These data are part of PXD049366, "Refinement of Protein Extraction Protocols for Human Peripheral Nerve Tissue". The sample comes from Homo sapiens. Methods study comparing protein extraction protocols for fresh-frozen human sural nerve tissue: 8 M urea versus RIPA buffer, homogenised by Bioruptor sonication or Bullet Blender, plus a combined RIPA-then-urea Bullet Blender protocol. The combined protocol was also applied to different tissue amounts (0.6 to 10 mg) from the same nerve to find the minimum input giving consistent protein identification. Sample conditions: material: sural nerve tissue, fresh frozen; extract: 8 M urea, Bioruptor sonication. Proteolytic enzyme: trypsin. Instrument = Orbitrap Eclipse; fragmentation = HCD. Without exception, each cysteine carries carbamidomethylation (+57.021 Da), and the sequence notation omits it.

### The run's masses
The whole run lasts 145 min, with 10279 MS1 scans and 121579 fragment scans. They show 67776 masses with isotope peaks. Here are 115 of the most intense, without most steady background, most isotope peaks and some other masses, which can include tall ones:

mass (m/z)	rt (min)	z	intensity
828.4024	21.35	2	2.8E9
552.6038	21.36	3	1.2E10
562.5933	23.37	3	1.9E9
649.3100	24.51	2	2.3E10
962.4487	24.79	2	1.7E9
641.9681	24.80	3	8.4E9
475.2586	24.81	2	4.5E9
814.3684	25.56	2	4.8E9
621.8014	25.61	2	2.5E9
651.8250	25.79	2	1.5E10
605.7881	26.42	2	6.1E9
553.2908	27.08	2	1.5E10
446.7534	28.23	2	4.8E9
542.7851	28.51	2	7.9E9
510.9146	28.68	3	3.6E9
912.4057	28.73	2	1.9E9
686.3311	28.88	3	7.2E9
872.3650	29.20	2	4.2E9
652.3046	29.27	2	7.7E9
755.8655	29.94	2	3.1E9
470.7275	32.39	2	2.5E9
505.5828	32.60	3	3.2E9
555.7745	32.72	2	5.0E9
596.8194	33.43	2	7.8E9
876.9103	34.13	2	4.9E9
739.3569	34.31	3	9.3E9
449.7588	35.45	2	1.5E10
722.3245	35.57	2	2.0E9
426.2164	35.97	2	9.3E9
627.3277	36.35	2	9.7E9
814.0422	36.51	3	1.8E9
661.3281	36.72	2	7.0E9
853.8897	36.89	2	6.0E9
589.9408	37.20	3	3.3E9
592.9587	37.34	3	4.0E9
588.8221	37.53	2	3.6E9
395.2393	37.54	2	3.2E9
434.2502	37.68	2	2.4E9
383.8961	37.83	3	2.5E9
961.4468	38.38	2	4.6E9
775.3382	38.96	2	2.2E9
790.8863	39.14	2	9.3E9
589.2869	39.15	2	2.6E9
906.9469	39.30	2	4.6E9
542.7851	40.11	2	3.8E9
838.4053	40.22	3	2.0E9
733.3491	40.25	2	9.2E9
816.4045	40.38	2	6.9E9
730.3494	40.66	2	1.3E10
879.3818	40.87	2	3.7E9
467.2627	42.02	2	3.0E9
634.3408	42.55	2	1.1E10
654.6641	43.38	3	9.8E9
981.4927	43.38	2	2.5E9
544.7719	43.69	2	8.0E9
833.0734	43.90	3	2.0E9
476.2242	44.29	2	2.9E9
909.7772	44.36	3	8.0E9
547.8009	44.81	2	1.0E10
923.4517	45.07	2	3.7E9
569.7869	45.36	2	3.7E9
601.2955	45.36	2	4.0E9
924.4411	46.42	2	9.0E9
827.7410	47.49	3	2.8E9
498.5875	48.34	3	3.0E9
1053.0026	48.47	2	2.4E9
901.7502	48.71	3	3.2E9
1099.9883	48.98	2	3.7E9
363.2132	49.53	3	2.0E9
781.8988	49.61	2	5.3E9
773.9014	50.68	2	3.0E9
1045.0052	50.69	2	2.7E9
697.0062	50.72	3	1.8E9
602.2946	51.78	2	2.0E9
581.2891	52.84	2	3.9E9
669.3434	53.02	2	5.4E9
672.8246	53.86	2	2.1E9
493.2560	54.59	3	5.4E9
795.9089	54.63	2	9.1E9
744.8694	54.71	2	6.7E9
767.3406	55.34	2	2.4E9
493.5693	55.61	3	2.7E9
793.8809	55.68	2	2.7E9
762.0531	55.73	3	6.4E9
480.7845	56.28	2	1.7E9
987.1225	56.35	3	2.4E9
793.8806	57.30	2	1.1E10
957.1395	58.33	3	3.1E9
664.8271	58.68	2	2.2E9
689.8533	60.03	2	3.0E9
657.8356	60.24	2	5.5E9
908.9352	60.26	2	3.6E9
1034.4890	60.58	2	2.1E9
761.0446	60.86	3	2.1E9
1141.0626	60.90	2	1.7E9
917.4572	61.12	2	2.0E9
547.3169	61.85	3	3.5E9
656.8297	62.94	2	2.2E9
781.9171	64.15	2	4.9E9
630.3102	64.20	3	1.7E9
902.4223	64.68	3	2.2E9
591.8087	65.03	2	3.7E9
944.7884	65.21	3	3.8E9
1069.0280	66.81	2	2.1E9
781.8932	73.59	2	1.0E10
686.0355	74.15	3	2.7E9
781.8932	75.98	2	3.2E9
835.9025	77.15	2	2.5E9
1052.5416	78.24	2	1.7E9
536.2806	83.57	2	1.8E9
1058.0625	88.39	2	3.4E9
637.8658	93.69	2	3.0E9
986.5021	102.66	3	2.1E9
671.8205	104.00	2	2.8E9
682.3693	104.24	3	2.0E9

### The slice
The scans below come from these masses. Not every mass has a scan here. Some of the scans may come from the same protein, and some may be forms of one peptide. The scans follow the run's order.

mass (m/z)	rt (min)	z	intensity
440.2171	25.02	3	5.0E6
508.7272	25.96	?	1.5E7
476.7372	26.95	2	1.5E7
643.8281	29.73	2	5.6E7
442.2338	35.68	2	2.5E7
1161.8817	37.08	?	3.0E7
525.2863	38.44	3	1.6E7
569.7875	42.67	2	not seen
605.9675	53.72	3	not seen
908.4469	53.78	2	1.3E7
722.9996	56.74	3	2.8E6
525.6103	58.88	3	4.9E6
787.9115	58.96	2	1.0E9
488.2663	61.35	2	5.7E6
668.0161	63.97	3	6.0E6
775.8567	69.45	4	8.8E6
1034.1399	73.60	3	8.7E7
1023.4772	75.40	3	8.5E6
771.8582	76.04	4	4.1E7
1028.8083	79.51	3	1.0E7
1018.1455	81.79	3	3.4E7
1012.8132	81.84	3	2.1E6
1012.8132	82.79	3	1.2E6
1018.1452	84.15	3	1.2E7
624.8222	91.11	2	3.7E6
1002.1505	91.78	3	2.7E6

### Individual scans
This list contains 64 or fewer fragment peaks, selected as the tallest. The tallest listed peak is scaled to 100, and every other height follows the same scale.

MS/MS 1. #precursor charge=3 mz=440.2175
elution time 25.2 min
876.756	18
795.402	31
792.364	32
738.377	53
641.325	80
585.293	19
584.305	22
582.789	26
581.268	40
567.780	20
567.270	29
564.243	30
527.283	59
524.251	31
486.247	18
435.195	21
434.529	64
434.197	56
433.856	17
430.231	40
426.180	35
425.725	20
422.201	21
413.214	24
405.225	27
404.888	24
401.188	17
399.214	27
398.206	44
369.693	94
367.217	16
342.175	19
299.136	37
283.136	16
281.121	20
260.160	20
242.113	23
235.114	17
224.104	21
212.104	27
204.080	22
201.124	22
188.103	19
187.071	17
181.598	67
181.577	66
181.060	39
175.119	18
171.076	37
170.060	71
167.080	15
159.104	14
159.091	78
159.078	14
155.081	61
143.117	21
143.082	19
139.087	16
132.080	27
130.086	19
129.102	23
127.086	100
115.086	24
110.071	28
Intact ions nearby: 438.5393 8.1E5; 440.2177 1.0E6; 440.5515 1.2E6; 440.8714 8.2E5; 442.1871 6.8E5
Fragment assignments:
127.086: a2+
129.102: y1-H2O+
130.086: y1-NH3+
143.082: internal-P[+15.9949]G-CO
155.081: b2+
171.076: internal-P[+15.9949]G
212.104: internal-GPG
224.104: b3-H2O+
242.113: b3+
260.160: y2+
281.121: b4-H2O+
299.136: b4+
369.693: y8++
398.206: y9++
422.201: internal-PGGPP[+15.9949]
430.231: y4+
524.251: b6+
527.283: y5+
564.243: b7-NH3+
567.270: y6-NH3+
581.268: b7+
582.789: y13++
584.305: y6+
641.325: y7+
738.377: y8+
792.364: b10+
795.402: y9+
Plausible peptides: {"GPSGPQGPGGPP[+15.9949]GP[+15.9949]K": 0.70}
Protein: Collagen alpha-1(I) chain (COL1A1, P02452), if the peptide is right

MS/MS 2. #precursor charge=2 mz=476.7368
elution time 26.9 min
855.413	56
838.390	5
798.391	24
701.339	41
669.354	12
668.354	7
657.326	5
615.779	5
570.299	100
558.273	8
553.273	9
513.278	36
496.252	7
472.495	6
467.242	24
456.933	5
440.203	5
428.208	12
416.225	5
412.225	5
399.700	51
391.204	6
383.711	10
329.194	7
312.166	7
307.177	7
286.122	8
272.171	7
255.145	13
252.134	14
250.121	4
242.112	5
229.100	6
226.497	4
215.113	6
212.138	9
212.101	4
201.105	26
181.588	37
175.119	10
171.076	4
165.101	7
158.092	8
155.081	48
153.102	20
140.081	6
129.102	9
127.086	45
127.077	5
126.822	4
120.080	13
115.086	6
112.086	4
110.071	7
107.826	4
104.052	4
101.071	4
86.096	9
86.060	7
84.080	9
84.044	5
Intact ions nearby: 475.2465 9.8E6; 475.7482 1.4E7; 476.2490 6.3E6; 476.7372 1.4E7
Fragment assignments:
104.052: imm. M
112.086: imm. R-NH3
127.086: a2+
155.081: b2+
158.092: y1-NH3+
175.119: y1+
201.105: internal-PM-CO
229.100: internal-PM
242.112: internal-GPS
252.134: b3+
255.145: y2-NH3+
272.171: y2+
286.122: internal-GPM
312.166: y3-NH3+
329.194: y3+
399.700: y8++
416.225: y4+
428.208: y9++
496.252: y5-NH3+
513.278: y5+
553.273: y6-NH3+
570.299: y6+
701.339: y7+
798.391: y8+
838.390: y9-NH3+
855.413: y9+
Plausible peptides: {"PGPMGPSGPR": 0.99}
Protein: Collagen alpha-1(I) chain (COL1A1, P02452)

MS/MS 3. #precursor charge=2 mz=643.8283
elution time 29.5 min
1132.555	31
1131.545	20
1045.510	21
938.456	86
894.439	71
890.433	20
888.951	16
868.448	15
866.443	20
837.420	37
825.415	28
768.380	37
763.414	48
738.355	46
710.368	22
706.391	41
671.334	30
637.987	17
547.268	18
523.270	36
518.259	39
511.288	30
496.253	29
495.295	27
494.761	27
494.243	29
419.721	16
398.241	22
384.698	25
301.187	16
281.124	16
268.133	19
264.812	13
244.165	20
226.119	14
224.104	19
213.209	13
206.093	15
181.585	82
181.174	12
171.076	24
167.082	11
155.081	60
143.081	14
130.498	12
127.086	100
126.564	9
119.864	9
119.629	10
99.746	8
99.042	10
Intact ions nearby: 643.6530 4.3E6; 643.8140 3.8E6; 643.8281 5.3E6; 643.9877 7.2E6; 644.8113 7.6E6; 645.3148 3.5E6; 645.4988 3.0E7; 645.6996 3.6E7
Fragment assignments:
127.086: a2+
155.081: b2+
224.104: b3-H2O+
244.165: y2+
281.124: b4-H2O+
301.187: y3+
398.241: y4+
494.761: y11++
495.295: y5+
523.270: y12++
706.391: y8+
763.414: y9+
1132.555: y13+
Plausible peptides: {"GPSGPQGPGGPPGPK": 0.99}
Protein: Collagen alpha-1(I) chain (COL1A1, P02452)

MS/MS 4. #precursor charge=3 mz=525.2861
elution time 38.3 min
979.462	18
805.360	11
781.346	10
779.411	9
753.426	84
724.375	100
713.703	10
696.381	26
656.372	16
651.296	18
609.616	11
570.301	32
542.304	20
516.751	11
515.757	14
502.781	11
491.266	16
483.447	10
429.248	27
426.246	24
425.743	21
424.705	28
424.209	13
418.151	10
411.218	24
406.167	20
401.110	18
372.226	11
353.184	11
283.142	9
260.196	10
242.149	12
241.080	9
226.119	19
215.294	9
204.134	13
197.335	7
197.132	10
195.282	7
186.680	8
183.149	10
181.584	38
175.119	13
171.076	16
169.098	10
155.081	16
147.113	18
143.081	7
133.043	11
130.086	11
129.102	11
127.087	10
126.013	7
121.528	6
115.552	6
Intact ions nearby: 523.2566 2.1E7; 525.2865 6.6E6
Fragment assignments:
129.102: y1-H2O+
130.086: y1-NH3+
147.113: y1+
204.134: y2+
226.119: internal-PGA
283.142: internal-GPAG
372.226: y4+
411.218: b9++
425.743: y10++
429.248: y5+
502.781: y12++
542.304: a6+
570.301: b6+
656.372: y8+
696.381: a8+
724.375: b8+
753.426: y9+
Plausible peptides: {"AGERGVPGPPGAVGPAGK": 0.90}
Protein: Collagen alpha-1(I) chain (COL1A1, P02452)

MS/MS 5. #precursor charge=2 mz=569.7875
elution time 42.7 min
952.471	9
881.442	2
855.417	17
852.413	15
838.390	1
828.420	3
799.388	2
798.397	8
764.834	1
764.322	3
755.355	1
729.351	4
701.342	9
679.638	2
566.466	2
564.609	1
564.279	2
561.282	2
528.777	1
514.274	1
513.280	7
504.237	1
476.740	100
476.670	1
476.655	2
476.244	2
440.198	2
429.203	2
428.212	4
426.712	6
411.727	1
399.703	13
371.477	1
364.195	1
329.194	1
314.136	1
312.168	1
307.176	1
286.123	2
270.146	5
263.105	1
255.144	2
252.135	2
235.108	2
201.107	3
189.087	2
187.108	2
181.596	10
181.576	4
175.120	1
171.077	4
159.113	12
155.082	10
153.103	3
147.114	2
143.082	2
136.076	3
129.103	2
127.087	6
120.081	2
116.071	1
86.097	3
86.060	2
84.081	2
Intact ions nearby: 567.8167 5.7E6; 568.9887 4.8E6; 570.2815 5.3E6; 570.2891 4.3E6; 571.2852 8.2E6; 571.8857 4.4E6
Compared with scan 2, this peptide measures about 186.10 Da heavier. Recurring here: scan 2's y1+, y3+, y5+, y7+, y8+, y8++, y9+ and y9++.
Fragment assignments:
127.087: internal-PG-CO
155.082: internal-PG
159.113: a2+
175.120: y1+
187.108: b2+
252.135: internal-PGP
255.144: y2-NH3+
286.123: internal-GPM
312.168: y3-NH3+
329.194: y3+
399.703: y8++
428.212: y9++
440.198: internal-PGPMG
476.740: y10++
513.280: y5+
561.282: p-NH3++
701.342: y7+
798.397: y8+
838.390: y9-NH3+
855.417: y9+
952.471: y10+
Plausible peptides: {"SVPGPMGPSGPR": 0.99}
Protein: Collagen alpha-1(I) chain (COL1A1, P02452)

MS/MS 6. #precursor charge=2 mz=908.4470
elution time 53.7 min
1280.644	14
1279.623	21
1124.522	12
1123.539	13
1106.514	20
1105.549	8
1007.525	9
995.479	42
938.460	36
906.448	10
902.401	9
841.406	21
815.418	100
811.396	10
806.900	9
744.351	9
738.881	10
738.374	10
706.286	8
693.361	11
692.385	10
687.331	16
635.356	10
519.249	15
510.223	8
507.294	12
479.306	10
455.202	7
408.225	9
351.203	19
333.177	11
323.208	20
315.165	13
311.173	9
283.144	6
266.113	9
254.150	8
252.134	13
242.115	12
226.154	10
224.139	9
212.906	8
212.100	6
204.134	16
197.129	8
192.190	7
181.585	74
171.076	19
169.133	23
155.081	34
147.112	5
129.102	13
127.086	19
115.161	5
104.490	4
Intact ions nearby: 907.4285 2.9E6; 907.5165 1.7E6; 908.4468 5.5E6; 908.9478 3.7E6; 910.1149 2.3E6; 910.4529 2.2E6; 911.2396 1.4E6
Fragment assignments:
127.086: internal-PG-CO
129.102: y1-H2O+
147.112: y1+
155.081: internal-PG
169.133: internal-PV-CO
197.129: internal-PV
204.134: y2+
252.134: internal-PGP
254.150: internal-GPV
266.113: b3-H2O+
311.173: internal-GPVG
315.165: y3-H2O+
333.177: y3+
351.203: internal-PGPV
408.225: internal-PGPVG
507.294: internal-PGPVGV
519.249: y5+
687.331: y7+
693.361: b8+
738.374: y16++
738.881: y16++ M+1
744.351: y8+
806.900: y18-NH3++
815.418: y18++
841.406: y9+
938.460: y10+
995.479: y11+
1106.514: y12-NH3+
1123.539: y12+
1279.623: y14+
1280.644: b15-NH3+
Plausible peptides: {"GEPGPVGVQGPPGPAGEEGK": 0.99}
Protein: Collagen alpha-1(I) chain (COL1A1, P02452)

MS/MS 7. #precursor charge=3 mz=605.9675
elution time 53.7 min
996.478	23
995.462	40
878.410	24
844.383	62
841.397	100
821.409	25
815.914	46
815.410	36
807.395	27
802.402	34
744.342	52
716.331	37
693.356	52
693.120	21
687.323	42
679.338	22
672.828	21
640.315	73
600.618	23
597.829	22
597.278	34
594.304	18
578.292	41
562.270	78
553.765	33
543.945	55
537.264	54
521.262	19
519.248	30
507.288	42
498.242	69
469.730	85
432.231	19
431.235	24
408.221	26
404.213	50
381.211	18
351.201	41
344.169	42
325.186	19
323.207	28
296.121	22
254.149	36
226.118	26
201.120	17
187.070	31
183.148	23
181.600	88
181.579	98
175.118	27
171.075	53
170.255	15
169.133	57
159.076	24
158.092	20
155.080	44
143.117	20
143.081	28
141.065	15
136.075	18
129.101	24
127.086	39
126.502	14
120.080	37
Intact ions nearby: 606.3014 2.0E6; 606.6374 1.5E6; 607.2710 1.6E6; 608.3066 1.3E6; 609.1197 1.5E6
The same neutral mass as scan 6, in a different charge state and at about the same time. Shared peaks include scan 6's b8+, y7+, y8+, y9+, y11+ and y18++.
Fragment assignments:
129.101: y1-H2O+
159.076: a2+
187.070: b2+
226.118: internal-GPA
254.149: internal-GPV
344.169: y7++
351.201: internal-PGPV
408.221: internal-PGPVG
469.730: y10++
498.242: y11++
507.288: internal-PGPVGV
537.264: b6+
543.945: y18+++
553.765: y12-NH3++
562.270: y12++
640.315: y14++
687.323: y7+
693.356: b8+
744.342: y8+
815.410: y18++
815.914: y18++ M+1
821.409: b9+
841.397: y9+
995.462: y11+
Plausible peptides: {"GEPGPVGVQGPPGPAGEEGK": 0.90}
Protein: Collagen alpha-1(I) chain (COL1A1, P02452)

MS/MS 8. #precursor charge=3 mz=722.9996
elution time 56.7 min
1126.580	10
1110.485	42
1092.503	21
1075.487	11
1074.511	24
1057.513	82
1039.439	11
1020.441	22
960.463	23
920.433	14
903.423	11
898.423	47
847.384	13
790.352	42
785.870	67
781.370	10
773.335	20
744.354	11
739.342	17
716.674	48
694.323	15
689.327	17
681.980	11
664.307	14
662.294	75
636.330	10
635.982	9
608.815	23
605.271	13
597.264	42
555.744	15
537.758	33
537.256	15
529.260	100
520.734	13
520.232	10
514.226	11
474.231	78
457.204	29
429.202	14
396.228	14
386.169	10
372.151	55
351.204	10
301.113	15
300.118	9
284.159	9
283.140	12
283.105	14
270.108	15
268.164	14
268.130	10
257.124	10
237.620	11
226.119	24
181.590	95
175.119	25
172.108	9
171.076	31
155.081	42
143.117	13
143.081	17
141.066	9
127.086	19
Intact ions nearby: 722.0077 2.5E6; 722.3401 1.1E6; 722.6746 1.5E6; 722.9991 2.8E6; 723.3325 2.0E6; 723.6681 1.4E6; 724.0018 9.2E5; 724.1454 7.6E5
Fragment assignments:
127.086: internal-PG-CO
143.081: internal-P[+15.9949]G-CO
155.081: internal-PG
171.076: internal-P[+15.9949]G
175.119: y1+
226.119: internal-GAP
237.620: y4++
257.124: internal-QGA
268.164: internal-PGL
283.105: b4-H2O+
283.140: internal-GAPG
300.118: internal-P[+15.9949]GE
301.113: b4+
372.151: b5+
386.169: internal-P[+15.9949]GSQ
396.228: internal-PGLQ
457.204: y4-NH3+
474.231: y4+
514.226: internal-P[+15.9949]GSQGA
529.260: y10++
597.264: b8+
605.271: y5+
662.294: y6+
785.870: y16++
790.352: y7+
898.423: y19++
960.463: y9+
1039.439: b13+
1057.513: y10+
1110.485: b14+
Plausible peptides: {"GDAGAPGAP[+15.9949]GSQGAPGLQGMP[+15.9949]GER": 0.70}
Protein: Collagen alpha-1(I) chain (COL1A1, P02452), if the peptide is right

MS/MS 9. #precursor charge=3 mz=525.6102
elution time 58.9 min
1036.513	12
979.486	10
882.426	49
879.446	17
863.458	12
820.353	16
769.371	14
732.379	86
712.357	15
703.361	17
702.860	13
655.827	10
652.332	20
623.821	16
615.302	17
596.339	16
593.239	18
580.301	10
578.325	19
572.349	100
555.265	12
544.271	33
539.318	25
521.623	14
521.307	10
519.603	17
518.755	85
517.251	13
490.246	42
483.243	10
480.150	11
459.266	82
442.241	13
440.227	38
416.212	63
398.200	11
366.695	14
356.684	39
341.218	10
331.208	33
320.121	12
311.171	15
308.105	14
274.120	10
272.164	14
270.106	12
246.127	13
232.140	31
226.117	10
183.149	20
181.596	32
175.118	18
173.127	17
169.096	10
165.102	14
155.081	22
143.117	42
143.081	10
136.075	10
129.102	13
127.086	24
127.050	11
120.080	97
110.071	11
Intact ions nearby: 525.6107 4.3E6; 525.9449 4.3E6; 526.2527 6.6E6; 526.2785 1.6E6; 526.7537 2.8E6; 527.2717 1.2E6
Fragment assignments:
129.102: y1-H2O+
143.117: a2+
226.117: internal-GPA
270.106: internal-PGD
272.164: b3+
311.171: b4-H2O+
356.684: y8++
398.200: y4-H2O+
416.212: y4+
490.246: y11++
518.755: y12++
519.603: p-H2O+++
521.307: b6-H2O+
539.318: b6+
544.271: y6+
578.325: b7-H2O+
596.339: b7+
615.302: y7+
623.821: y14++
652.332: y15++
702.860: y16++
703.361: y16++ M+1
712.357: y8+
769.371: y9+
863.458: b10+
882.426: y10+
979.486: y11+
1036.513: y12+
Plausible peptides: {"GLTGPIGPP[+15.9949]GPAGAPGDK": 0.90}
Protein: Collagen alpha-1(I) chain (COL1A1, P02452)

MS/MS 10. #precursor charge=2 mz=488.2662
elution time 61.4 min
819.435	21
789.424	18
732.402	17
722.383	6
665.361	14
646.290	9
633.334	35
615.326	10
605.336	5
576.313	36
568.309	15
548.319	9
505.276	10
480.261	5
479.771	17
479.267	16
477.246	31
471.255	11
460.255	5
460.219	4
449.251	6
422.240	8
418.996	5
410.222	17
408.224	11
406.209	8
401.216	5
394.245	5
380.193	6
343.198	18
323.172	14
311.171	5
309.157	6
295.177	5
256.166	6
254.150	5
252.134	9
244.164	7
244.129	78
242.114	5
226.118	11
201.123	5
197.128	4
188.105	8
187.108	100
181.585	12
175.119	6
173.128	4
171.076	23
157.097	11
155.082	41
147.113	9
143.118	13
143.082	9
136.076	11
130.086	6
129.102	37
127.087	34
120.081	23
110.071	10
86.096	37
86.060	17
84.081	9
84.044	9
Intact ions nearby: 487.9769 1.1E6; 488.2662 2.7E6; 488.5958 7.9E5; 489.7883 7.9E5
Fragment assignments:
127.087: internal-PG-CO
129.102: a2+
155.082: internal-PG
157.097: b2+
187.108: y2+
197.128: internal-VP
226.118: y3-H2O+
244.129: y3+
252.134: internal-PGP
254.150: b3+
309.157: internal-GPPG
311.171: b4+
323.172: internal-PPGA
343.198: y4+
406.209: internal-PGPPG
408.224: b5+
422.240: internal-PPGAV
471.255: y6+
477.246: internal-PGPPGA
505.276: b6+
568.309: y7+
605.336: a8+
615.326: b8-H2O+
633.334: b8+
665.361: y8+
722.383: y9+
732.402: b9+
789.424: b10+
819.435: y10+
Plausible peptides: {"GVPGPPGAVGPA": 0.99}
Protein: Collagen alpha-1(I) chain (COL1A1, P02452)

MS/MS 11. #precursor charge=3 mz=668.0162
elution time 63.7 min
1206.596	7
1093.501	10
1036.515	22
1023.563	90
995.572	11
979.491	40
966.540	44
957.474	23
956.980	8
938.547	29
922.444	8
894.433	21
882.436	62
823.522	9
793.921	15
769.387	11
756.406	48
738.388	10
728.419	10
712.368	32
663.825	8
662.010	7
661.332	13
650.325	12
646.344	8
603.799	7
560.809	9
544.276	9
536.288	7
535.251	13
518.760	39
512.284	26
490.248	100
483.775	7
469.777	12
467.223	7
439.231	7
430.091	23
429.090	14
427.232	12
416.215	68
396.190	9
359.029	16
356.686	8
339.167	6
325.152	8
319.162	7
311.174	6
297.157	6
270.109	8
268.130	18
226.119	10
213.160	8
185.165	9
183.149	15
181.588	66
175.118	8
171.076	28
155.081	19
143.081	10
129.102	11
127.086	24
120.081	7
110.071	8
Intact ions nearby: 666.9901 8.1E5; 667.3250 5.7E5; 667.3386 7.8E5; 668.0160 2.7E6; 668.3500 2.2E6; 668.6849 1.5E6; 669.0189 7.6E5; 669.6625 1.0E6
Fragment assignments:
127.086: internal-GP-CO
129.102: y1-H2O+
143.081: internal-P[+15.9949]G-CO
155.081: internal-GP
171.076: internal-P[+15.9949]G
226.119: internal-GPA
268.130: internal-GPP[+15.9949]
270.109: internal-PGD
297.157: internal-PAGA
319.162: y3+
325.152: internal-GPP[+15.9949]G
339.167: internal-P[+15.9949]GPA
356.686: y8++
396.190: internal-P[+15.9949]GPAG
416.215: y4+
427.232: b9++
483.775: b10++
490.248: y11++
512.284: b11++
518.760: y12++
544.276: y6+
560.809: b12++
662.010: p-H2O+++
712.368: y8+
738.388: b8-H2O+
756.406: b8+
769.387: y9+
793.921: b18++
882.436: y10+
938.547: a10+
966.540: b10+
979.491: y11+
995.572: a11+
1023.563: b11+
1036.515: y12+
Plausible peptides: {"DGVRGLTGPIGPP[+15.9949]GPAGAPGDK": 0.40}
Protein: Collagen alpha-1(I) chain (COL1A1, P02452), if the peptide is right

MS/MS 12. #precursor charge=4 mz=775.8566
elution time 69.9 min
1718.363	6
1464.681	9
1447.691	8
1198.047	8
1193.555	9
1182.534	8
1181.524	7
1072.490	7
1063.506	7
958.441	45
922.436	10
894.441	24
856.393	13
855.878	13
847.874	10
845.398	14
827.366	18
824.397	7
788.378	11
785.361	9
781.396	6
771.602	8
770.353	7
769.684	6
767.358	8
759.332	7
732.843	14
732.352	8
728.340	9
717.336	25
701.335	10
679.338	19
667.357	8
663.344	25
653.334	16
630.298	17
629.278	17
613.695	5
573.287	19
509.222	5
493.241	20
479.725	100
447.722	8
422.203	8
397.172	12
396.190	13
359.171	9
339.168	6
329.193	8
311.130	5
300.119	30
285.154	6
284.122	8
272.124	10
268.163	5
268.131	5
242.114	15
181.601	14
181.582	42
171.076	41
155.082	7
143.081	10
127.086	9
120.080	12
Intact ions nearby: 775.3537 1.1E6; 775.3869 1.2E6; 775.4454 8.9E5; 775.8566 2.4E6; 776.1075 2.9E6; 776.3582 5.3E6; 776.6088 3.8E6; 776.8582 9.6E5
Fragment assignments:
120.080: imm. F
127.086: internal-PG-CO
143.081: internal-P[+15.9949]G-CO
155.082: internal-PG
171.076: internal-P[+15.9949]G
242.114: internal-P[+15.9949]GA
268.131: internal-GPP[+15.9949]
268.163: b3+
284.122: internal-PGE
300.119: internal-GEP[+15.9949]
329.193: y3+
339.168: internal-PP[+15.9949]GA
359.171: y7++
396.190: internal-P[+15.9949]GPQ
397.172: internal-P[+15.9949]PGE
422.203: internal-PGPP[+15.9949]G
479.725: y10++
493.241: internal-PGPP[+15.9949]GA
573.287: y5+
629.278: y13++
630.298: y6+
663.344: b8+
717.336: y7+
770.353: y8-H2O+
771.602: p-NH3++++
788.378: y8+
827.366: y17++
845.398: y9+
855.878: y18++
958.441: y10+
1447.691: b16+
Plausible peptides: {"GLPGPP[+15.9949]GAP[+15.9949]GPQGFQGP[+15.9949]PGEP[+15.9949]GEP[+15.9949]GASGP[+15.9949]MGPR": 0.10, "GLPGP[+15.9949]PGAP[+15.9949]GPQGFQGPP[+15.9949]GEP[+15.9949]GEP[+15.9949]GASGP[+15.9949]MGPR": 0.10, "GLP[+15.9949]GPPGAP[+15.9949]GPQGFQGP[+15.9949]PGEP[+15.9949]GEP[+15.9949]GASGP[+15.9949]MGPR": 0.05}
Protein: Collagen alpha-1(I) chain (COL1A1, P02452), if the peptide is right

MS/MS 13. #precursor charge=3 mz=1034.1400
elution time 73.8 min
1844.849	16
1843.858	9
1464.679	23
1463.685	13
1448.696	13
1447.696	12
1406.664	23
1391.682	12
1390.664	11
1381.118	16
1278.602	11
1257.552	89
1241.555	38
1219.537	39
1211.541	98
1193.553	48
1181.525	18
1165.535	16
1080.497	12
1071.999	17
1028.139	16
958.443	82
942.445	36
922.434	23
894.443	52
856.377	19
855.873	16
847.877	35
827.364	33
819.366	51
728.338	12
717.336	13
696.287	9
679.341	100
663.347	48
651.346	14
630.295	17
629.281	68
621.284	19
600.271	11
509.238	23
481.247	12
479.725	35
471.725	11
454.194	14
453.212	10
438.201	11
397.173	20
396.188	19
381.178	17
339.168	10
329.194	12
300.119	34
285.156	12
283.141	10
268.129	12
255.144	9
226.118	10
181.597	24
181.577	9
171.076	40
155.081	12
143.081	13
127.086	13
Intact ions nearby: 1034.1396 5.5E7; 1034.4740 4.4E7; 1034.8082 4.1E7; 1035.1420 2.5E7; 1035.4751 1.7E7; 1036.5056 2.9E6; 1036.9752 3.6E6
Fragment assignments:
127.086: internal-PG-CO
143.081: internal-P[+15.9949]G-CO
155.081: internal-PG
171.076: internal-P[+15.9949]G
226.118: internal-PQ
255.144: y2-NH3+
268.129: internal-GP[+15.9949]P
283.141: internal-GPQ
300.119: internal-GEP[+15.9949]
329.194: y3+
339.168: internal-P[+15.9949]PGA
381.178: internal-P[+15.9949]GP[+15.9949]P
396.188: internal-P[+15.9949]GPQ
397.173: internal-PGEP[+15.9949]
438.201: internal-P[+15.9949]GP[+15.9949]PG
453.212: internal-P[+15.9949]GPQG
454.194: internal-PGEP[+15.9949]G
479.725: y10++
509.238: internal-P[+15.9949]GP[+15.9949]PGA
629.281: y13++
651.346: a8+
679.341: b8+
717.336: y7+
819.366: y17++
847.877: y18++
894.443: y10-CH4SO+
958.443: y10+
1028.139: p-H2O+++
1193.553: y13-CH4SO+
1211.541: y25++
1257.552: y13+
1278.602: b14+
1406.664: b15+
1463.685: b16+
1464.679: b16+ M+1
1843.858: b20+
1844.849: b20+ M+1
Plausible peptides: {"GLP[+15.9949]GP[+15.9949]PGAP[+15.9949]GPQGFQGPPGEP[+15.9949]GEP[+15.9949]GASGPM[+15.9949]GPR": 0.10, "GLP[+15.9949]GPPGAP[+15.9949]GP[+15.9949]QGFQGPPGEP[+15.9949]GEP[+15.9949]GASGPM[+15.9949]GPR": 0.10, "GLP[+15.9949]GPP[+15.9949]GAPGP[+15.9949]QGFQGPPGEP[+15.9949]GEP[+15.9949]GASGPM[+15.9949]GPR": 0.10}
Protein: Collagen alpha-1(I) chain (COL1A1, P02452), if the peptide is right

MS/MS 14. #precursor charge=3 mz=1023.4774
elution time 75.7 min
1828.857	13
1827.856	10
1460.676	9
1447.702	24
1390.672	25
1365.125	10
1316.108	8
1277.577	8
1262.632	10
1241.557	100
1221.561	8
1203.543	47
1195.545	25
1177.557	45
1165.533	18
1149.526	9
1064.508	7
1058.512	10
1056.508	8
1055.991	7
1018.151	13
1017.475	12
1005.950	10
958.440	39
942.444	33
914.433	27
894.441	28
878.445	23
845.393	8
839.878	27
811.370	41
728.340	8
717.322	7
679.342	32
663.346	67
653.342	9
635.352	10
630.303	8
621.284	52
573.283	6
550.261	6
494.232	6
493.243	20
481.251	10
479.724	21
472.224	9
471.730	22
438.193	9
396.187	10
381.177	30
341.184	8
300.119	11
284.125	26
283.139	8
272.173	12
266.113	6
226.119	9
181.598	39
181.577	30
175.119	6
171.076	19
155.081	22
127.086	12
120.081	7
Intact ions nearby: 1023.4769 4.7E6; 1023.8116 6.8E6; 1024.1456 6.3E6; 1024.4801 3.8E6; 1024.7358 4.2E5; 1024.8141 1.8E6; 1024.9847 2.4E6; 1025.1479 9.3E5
Fragment assignments:
120.081: imm. F
127.086: internal-GP-CO
155.081: internal-GP
171.076: internal-P[+15.9949]G
175.119: y1+
226.119: internal-PQ
266.113: internal-PGE-H2O
272.173: y2+
283.139: internal-GPQ
284.125: internal-PGE
300.119: internal-GEP[+15.9949]
341.184: b4+
381.177: internal-PPGE
396.187: internal-P[+15.9949]GPQ
479.724: y10++
493.243: internal-P[+15.9949]GPPGA
573.283: y5+
621.284: y13++
630.303: y6+
635.352: a8+
663.346: b8+
811.370: y17++
839.878: y18++
845.393: y9+
894.441: y10-CH4SO+
958.440: y10+
1005.950: y21++
1017.475: p-H2O+++
1058.512: b12+
1177.557: y13-CH4SO+
1203.543: y25++
1241.557: y13+
1262.632: b14+
1316.108: y28++
1390.672: b15+
1447.702: b16+
1460.676: y16-CH4SO+
1827.856: b20+
1828.857: b20+ M+1
Plausible peptides: {"GLP[+15.9949]GPPGAP[+15.9949]GPQGFQGPPGEPGEP[+15.9949]GASGPM[+15.9949]GPR": 0.20, "GLP[+15.9949]GPPGAP[+15.9949]GPQGFQGPPGEPGEP[+15.9949]GASGP[+15.9949]MGPR": 0.05, "GLP[+15.9949]GPP[+15.9949]GAPGPQGFQGPPGEPGEP[+15.9949]GASGPM[+15.9949]GPR": 0.05}
Protein: Collagen alpha-1(I) chain (COL1A1, P02452), if the peptide is right

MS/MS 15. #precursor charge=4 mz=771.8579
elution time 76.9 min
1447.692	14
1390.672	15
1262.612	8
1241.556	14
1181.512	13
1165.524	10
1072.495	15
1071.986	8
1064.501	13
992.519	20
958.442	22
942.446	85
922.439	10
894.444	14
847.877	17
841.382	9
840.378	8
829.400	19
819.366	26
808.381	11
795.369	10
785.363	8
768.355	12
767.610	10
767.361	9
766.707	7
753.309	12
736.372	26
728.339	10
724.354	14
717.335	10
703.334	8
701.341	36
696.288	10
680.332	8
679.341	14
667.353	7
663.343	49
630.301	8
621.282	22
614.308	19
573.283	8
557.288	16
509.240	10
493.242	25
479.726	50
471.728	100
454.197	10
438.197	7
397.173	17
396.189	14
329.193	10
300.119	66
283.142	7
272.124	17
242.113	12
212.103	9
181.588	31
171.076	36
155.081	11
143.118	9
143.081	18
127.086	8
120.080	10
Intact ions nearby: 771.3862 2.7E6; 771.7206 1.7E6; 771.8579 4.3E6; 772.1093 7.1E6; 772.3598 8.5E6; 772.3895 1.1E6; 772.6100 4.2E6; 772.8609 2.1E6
Fragment assignments:
120.080: imm. F
127.086: internal-GP-CO
143.081: internal-P[+15.9949]G-CO
143.118: a2+
155.081: internal-GP
171.076: internal-P[+15.9949]G
242.113: internal-GAP[+15.9949]
283.142: internal-GPQ
300.119: internal-GEP[+15.9949]
329.193: y3+
396.189: internal-P[+15.9949]GPQ
397.173: internal-P[+15.9949]PGE
471.728: y10++
493.242: internal-P[+15.9949]GPPGA
557.288: y5+
614.308: y6+
621.282: y13++
663.343: b8+
701.341: y7+
767.361: p-H2O++++
767.610: p-NH3++++
819.366: y17++
829.400: y9+
847.877: y18++
942.446: y10+
1241.556: y13+
1262.612: b14+
1390.672: b15+
1447.692: b16+
Plausible peptides: {"GLP[+15.9949]GPPGAP[+15.9949]GPQGFQGP[+15.9949]PGEP[+15.9949]GEP[+15.9949]GASGPMGPR": 0.10, "GLPGPP[+15.9949]GAP[+15.9949]GPQGFQGP[+15.9949]PGEP[+15.9949]GEP[+15.9949]GASGPMGPR": 0.10, "GLPGP[+15.9949]PGAP[+15.9949]GPQGFQGPP[+15.9949]GEP[+15.9949]GEP[+15.9949]GASGPMGPR": 0.10}
Protein: Collagen alpha-1(I) chain (COL1A1, P02452), if the peptide is right

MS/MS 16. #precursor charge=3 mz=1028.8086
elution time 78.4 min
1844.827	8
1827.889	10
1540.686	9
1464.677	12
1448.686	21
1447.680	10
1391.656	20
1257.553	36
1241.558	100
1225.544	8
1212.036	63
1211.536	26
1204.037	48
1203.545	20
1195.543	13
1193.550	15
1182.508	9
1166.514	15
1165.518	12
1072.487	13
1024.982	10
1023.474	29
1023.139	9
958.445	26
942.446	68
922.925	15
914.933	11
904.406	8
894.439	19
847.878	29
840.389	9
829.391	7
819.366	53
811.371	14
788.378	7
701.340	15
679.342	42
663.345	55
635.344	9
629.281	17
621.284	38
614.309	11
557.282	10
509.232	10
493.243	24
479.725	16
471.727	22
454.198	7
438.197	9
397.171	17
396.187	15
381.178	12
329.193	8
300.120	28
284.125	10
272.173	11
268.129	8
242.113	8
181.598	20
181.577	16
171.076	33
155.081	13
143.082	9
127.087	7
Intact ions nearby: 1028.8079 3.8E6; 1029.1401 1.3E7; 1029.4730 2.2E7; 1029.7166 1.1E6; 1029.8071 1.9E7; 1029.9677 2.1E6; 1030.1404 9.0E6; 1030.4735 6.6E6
Fragment assignments:
242.113: internal-P[+15.9949]GA
268.129: internal-P[+15.9949]GP
272.173: y2+
300.120: internal-P[+15.9949]GE
329.193: y3+
381.178: internal-P[+15.9949]GPP[+15.9949]
396.187: internal-QGPP[+15.9949]
397.171: internal-PP[+15.9949]GE
438.197: internal-P[+15.9949]GPP[+15.9949]G
471.727: y10++
493.243: internal-PP[+15.9949]GAPG
509.232: internal-P[+15.9949]GPP[+15.9949]GA
557.282: y5+
614.309: y6+
621.284: y13++
679.342: b8+
701.340: y7+
819.366: y17++
829.391: y9+
847.878: y18++
942.446: y10+
1023.139: p-NH3+++
1023.474: p-NH3+++ M+1
1203.545: y25++
1204.037: y25++ M+1
1241.558: y13+
Plausible peptides: {"GLP[+15.9949]GPP[+15.9949]GAPGPQGFQGPP[+15.9949]GEP[+15.9949]GEP[+15.9949]GASGPMGPR": 0.15, "GLP[+15.9949]GPPGAP[+15.9949]GPQGFQGPP[+15.9949]GEP[+15.9949]GEP[+15.9949]GASGPMGPR": 0.10, "GLPGPP[+15.9949]GAP[+15.9949]GPQGFQGPP[+15.9949]GEP[+15.9949]GEP[+15.9949]GASGPMGPR": 0.10}
Protein: Collagen alpha-1(I) chain (COL1A1, P02452), if the peptide is right

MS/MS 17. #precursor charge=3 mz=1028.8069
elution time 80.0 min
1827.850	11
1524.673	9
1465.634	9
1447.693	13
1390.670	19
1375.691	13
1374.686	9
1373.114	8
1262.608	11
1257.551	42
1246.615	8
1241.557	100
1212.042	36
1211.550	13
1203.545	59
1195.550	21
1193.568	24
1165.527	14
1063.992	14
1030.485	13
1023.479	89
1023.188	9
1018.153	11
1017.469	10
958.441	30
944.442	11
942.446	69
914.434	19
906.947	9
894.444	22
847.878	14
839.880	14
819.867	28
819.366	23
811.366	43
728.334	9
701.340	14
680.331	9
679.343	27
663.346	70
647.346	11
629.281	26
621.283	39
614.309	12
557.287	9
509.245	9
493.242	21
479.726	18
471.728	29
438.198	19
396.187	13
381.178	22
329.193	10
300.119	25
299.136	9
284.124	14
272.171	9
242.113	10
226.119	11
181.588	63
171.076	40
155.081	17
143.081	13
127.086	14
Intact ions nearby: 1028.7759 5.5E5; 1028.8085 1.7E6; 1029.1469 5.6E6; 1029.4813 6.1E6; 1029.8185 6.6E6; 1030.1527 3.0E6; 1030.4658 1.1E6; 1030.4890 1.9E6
Fragment assignments:
226.119: internal-PGA
242.113: internal-GAP[+15.9949]
272.171: y2+
284.124: internal-PGE
299.136: internal-QGP[+15.9949]
300.119: internal-GEP[+15.9949]
329.193: y3+
396.187: internal-P[+15.9949]GPQ
471.728: y10++
493.242: internal-P[+15.9949]GPPGA
557.287: y5+
614.309: y6+
621.283: y13++
663.346: b8+
701.340: y7+
819.366: y17++
819.867: y17++ M+1
847.878: y18++
942.446: y10+
1211.550: y25++
1212.042: y25++ M+1
1241.557: y13+
1262.608: b14+
1390.670: b15+
1447.693: b16+
1524.673: y16+
Plausible peptides: {"GLP[+15.9949]GPPGAP[+15.9949]GPQGFQGP[+15.9949]PGEP[+15.9949]GEP[+15.9949]GASGPMGPR": 0.15, "GLPGPP[+15.9949]GAP[+15.9949]GPQGFQGP[+15.9949]PGEP[+15.9949]GEP[+15.9949]GASGPMGPR": 0.15}
Protein: Collagen alpha-1(I) chain (COL1A1, P02452), if the peptide is right

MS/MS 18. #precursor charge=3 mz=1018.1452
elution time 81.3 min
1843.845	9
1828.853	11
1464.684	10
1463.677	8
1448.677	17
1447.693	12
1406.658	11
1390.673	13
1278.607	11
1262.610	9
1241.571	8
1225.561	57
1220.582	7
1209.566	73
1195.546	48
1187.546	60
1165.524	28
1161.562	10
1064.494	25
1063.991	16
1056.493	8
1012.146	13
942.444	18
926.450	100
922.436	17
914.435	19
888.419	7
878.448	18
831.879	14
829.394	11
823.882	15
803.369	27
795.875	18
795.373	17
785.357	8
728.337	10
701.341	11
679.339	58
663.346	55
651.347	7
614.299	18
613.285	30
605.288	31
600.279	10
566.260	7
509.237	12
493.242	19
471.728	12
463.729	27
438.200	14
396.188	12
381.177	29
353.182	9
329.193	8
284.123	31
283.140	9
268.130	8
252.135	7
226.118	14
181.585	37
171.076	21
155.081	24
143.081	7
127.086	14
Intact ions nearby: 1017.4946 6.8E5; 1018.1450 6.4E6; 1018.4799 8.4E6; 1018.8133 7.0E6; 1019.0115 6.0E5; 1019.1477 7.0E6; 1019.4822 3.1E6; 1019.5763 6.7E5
Fragment assignments:
226.118: internal-GAP
252.135: internal-PGP
268.130: internal-P[+15.9949]GP
283.140: internal-GPQ
284.123: internal-GEP
329.193: y3+
381.177: internal-P[+15.9949]GPP[+15.9949]
396.188: internal-QGPP[+15.9949]
438.200: internal-P[+15.9949]GPP[+15.9949]G
463.729: y10++
493.242: internal-PP[+15.9949]GAPG
509.237: internal-P[+15.9949]GPP[+15.9949]GA
605.288: y13++
651.347: a8+
679.339: b8+
701.341: y7+
803.369: y17++
829.394: y9+
831.879: y18++
926.450: y10+
1012.146: p-H2O+++
1187.546: y25++
1209.566: y13+
1262.610: b14+
1390.673: b15+
1447.693: b16+
1843.845: b20+
Plausible peptides: {"GLP[+15.9949]GPP[+15.9949]GAPGPQGFQGPP[+15.9949]GEPGEPGASGPMGPR": 0.20, "GLP[+15.9949]GPPGAP[+15.9949]GPQGFQGPP[+15.9949]GEPGEPGASGPMGPR": 0.15}
Protein: Collagen alpha-1(I) chain (COL1A1, P02452), if the peptide is right

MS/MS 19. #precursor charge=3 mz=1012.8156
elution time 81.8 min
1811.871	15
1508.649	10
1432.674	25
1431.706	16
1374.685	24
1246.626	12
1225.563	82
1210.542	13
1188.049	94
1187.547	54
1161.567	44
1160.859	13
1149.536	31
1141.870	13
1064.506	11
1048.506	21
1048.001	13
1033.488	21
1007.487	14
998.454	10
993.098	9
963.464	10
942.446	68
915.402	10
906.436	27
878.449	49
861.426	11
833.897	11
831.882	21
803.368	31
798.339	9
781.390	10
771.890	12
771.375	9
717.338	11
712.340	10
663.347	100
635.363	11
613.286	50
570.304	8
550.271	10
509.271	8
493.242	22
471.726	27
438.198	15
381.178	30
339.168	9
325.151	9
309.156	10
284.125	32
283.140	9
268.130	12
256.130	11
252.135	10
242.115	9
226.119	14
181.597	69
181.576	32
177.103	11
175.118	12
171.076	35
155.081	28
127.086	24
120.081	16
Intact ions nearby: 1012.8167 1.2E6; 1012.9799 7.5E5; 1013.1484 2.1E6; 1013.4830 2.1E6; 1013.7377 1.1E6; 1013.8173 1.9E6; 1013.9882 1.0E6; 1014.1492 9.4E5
Fragment assignments: no assignments
Plausible peptides: no peptide assigned

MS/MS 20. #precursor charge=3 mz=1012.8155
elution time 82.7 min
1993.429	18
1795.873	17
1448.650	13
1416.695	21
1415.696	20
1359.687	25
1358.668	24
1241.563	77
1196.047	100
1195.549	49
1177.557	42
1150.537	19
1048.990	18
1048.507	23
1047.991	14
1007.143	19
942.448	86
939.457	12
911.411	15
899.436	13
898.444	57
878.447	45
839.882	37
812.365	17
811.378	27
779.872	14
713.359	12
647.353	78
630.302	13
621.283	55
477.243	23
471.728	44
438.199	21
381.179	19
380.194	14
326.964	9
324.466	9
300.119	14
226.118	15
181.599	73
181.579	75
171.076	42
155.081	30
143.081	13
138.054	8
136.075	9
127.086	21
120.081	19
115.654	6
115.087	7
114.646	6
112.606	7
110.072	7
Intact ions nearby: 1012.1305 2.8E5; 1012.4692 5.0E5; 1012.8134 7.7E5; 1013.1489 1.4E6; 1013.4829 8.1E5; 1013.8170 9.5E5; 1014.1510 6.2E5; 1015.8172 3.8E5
Fragment assignments:
120.081: imm. F
226.118: internal-PGA
300.119: internal-GEP[+15.9949]
380.194: internal-PGPQ
381.179: internal-PPGE
471.728: y10++
477.243: internal-PGPPGA
621.283: y13++
630.302: y6+
647.353: b8+
811.378: y17++
839.882: y18++
878.447: y10-CH4SO+
942.448: y10+
1007.143: p-NH3+++
1177.557: y13-CH4SO+
1195.549: y25++
1196.047: y25++ M+1
1241.563: y13+
1415.696: b16+
1416.695: b16+ M+1
1795.873: b20+
Plausible peptides: {"GLPGPPGAPGPQGFQGPPGEP[+15.9949]GEPGASGPM[+15.9949]GPR": 0.20, "GLPGPPGAPGPQGFQGPPGEP[+15.9949]GEPGASGP[+15.9949]MGPR": 0.05, "GLPGPPGAPGPQGFQGPPGEP[+15.9949]GEPGASGPMGP[+15.9949]R": 0.05}
Protein: Collagen alpha-1(I) chain (COL1A1, P02452), if the peptide is right

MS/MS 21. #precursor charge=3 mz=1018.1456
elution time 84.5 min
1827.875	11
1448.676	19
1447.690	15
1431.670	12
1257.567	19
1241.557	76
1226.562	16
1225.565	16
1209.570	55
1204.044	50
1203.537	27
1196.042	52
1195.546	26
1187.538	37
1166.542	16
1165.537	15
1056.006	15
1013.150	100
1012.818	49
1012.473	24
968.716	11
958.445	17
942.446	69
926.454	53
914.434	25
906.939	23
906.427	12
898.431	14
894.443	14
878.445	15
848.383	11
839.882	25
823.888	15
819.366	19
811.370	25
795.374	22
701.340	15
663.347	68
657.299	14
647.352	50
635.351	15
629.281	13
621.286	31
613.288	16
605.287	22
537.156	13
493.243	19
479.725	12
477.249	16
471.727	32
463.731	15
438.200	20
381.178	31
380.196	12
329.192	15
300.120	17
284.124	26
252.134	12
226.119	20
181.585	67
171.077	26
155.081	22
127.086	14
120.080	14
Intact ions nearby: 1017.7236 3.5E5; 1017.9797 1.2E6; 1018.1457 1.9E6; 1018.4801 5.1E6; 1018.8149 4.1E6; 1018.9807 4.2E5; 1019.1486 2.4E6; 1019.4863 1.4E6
Fragment assignments:
120.080: imm. F
226.119: internal-PGA
252.134: internal-PGP
284.124: internal-GEP
300.120: internal-P[+15.9949]GE
329.192: y3+
380.196: internal-PGPQ
471.727: y10++
477.249: internal-PGAPGP
493.243: internal-PGP[+15.9949]PGA
613.288: y13++
635.351: a8+
663.347: b8+
701.340: y7+
811.370: y17++
839.882: y18++
942.446: y10+
1012.473: p-NH3+++
1195.546: y25++
1196.042: y25++ M+1
1225.565: y13+
1226.562: y13+ M+1
1827.875: b20+
Plausible peptides: {"GLPGP[+15.9949]PGAPGPQGFQGPP[+15.9949]GEPGEP[+15.9949]GASGPMGPR": 0.10, "GLP[+15.9949]GPPGAPGPQGFQGP[+15.9949]PGEPGEP[+15.9949]GASGPMGPR": 0.10, "GLPGPP[+15.9949]GAPGPQGFQGP[+15.9949]PGEPGEP[+15.9949]GASGPMGPR": 0.10}
Protein: Collagen alpha-1(I) chain (COL1A1, P02452), if the peptide is right

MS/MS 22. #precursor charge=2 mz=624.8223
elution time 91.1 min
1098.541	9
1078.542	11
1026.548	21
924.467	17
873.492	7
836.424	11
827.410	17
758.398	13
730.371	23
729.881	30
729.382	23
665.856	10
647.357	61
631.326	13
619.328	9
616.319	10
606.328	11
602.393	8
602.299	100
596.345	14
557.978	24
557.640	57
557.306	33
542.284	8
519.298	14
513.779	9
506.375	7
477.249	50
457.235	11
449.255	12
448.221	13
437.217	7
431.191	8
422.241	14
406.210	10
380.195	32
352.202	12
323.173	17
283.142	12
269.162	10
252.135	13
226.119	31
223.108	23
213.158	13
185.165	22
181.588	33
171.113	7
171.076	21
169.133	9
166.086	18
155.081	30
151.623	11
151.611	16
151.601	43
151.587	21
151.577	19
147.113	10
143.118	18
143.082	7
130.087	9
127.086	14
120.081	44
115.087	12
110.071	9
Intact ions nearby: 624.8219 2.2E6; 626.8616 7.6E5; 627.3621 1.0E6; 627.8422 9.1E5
Fragment assignments:
120.081: imm. F
143.118: a2+
166.086: y1+
171.113: b2+
223.108: y2+
226.119: internal-PGA
252.135: internal-PGP
283.142: internal-GPQ
323.173: internal-PPGA
380.195: internal-PGPQ
406.210: internal-PGPPG
422.241: b5+
431.191: y4-NH3+
437.217: internal-PGPQG
448.221: y4+
477.249: internal-PGPPGA
519.298: b6+
602.299: y6+
616.319: p-NH3++
647.357: b8+
730.371: y8+
827.410: y9+
924.467: y10+
1026.548: b12+
1078.542: y12+
Plausible peptides: {"GLPGPPGAPGPQGF": 0.99}
Protein: Collagen alpha-1(I) chain (COL1A1, P02452)

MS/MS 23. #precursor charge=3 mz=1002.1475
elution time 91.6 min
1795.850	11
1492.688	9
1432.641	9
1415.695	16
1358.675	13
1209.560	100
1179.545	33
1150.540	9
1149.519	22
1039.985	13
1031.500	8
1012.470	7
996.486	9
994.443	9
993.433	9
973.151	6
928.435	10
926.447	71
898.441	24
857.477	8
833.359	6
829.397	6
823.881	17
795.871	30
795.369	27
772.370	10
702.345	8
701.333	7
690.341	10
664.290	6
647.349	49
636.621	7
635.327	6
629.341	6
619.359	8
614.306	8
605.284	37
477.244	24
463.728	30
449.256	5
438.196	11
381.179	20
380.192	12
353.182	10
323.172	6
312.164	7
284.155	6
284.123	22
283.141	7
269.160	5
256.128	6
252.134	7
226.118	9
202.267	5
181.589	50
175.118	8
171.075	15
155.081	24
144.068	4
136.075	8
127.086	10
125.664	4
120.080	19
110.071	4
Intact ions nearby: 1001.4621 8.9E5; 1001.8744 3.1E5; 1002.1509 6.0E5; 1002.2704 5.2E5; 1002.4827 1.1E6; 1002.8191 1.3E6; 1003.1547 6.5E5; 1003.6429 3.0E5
Fragment assignments:
120.080: imm. F
127.086: internal-PG-CO
155.081: internal-PG
175.118: y1+
226.118: internal-PQ
252.134: internal-PGP
283.141: internal-GPQ
284.123: internal-PGE
312.164: y3-NH3+
323.172: internal-PPGA
380.192: internal-PGPQ
438.196: internal-PGEPG
463.728: y10++
477.244: internal-PGPPGA
605.284: y13++
614.306: y6+
629.341: b8-H2O+
647.349: b8+
701.333: y7+
772.370: y8+
795.369: y17++
795.871: y17++ M+1
823.881: y18++
829.397: y9+
926.447: y10+
996.486: p-NH3+++
1179.545: y25++
1209.560: y13+
1358.675: b15+
1415.695: b16+
1492.688: y16+
1795.850: b20+
Plausible peptides: {"GLPGPPGAPGPQGFQGPPGEPGEPGASGPMGPR": 0.90}
Protein: Collagen alpha-1(I) chain (COL1A1, P02452)

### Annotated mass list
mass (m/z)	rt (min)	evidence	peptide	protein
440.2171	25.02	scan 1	GPSGPQGPGGPP[+15.9949]GP[+15.9949]K (uncertain)	COL1A1, if the peptide is right
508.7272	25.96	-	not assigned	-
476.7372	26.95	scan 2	PGPMGPSGPR	COL1A1
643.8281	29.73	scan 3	GPSGPQGPGGPPGPK	COL1A1
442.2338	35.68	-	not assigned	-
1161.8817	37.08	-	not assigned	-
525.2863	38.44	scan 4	AGERGVPGPPGAVGPAGK	COL1A1
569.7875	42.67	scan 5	SVPGPMGPSGPR	COL1A1
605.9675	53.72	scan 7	GEPGPVGVQGPPGPAGEEGK	COL1A1
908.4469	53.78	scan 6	GEPGPVGVQGPPGPAGEEGK	COL1A1
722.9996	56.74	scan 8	GDAGAPGAP[+15.9949]GSQGAPGLQGMP[+15.9949]GER (uncertain)	COL1A1, if the peptide is right
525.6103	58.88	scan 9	GLTGPIGPP[+15.9949]GPAGAPGDK	COL1A1
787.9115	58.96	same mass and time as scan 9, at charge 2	GLTGPIGPP[+15.9949]GPAGAPGDK	COL1A1
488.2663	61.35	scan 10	GVPGPPGAVGPA	COL1A1
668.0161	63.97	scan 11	DGVRGLTGPIGPP[+15.9949]GPAGAPGDK (only a guess)	COL1A1, if the peptide is right
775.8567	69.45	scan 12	GLPGPP[+15.9949]GAP[+15.9949]GPQGFQGP[+15.9949]PGEP[+15.9949]GEP[+15.9949]GASGP[+15.9949]MGPR (only a guess)	COL1A1, if the peptide is right
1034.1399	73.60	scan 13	GLP[+15.9949]GP[+15.9949]PGAP[+15.9949]GPQGFQGPPGEP[+15.9949]GEP[+15.9949]GASGPM[+15.9949]GPR (only a guess)	COL1A1, if the peptide is right
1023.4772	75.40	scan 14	GLP[+15.9949]GPPGAP[+15.9949]GPQGFQGPPGEPGEP[+15.9949]GASGPM[+15.9949]GPR (only a guess)	COL1A1, if the peptide is right
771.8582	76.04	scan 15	GLP[+15.9949]GPPGAP[+15.9949]GPQGFQGP[+15.9949]PGEP[+15.9949]GEP[+15.9949]GASGPMGPR (only a guess)	COL1A1, if the peptide is right
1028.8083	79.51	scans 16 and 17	GLP[+15.9949]GPPGAP[+15.9949]GPQGFQGP[+15.9949]PGEP[+15.9949]GEP[+15.9949]GASGPMGPR (only a guess)	COL1A1, if the peptide is right
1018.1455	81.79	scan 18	GLP[+15.9949]GPP[+15.9949]GAPGPQGFQGPP[+15.9949]GEPGEPGASGPMGPR (only a guess)	COL1A1, if the peptide is right
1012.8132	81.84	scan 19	not assigned	-
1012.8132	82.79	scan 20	GLPGPPGAPGPQGFQGPPGEP[+15.9949]GEPGASGPM[+15.9949]GPR (only a guess)	COL1A1, if the peptide is right
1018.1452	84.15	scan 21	GLPGP[+15.9949]PGAPGPQGFQGPP[+15.9949]GEPGEP[+15.9949]GASGPMGPR (only a guess)	COL1A1, if the peptide is right
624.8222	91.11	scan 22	GLPGPPGAPGPQGF	COL1A1
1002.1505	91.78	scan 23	GLPGPPGAPGPQGFQGPPGEPGEPGASGPMGPR	COL1A1

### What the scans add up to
- Scans 2, 3, 4, 5, 6, 7, 9, 10, 22 and 23: 9 peptides of Collagen alpha-1(I) chain (COL1A1, P02452). These scans cover residues 176-220, 416-430, 449-468, 595-612 and 764-781 of its 1464 residues. Scans 1, 8, 11, 12, 13, 14, 15, 16, 17, 18, 20 and 21 may belong here too.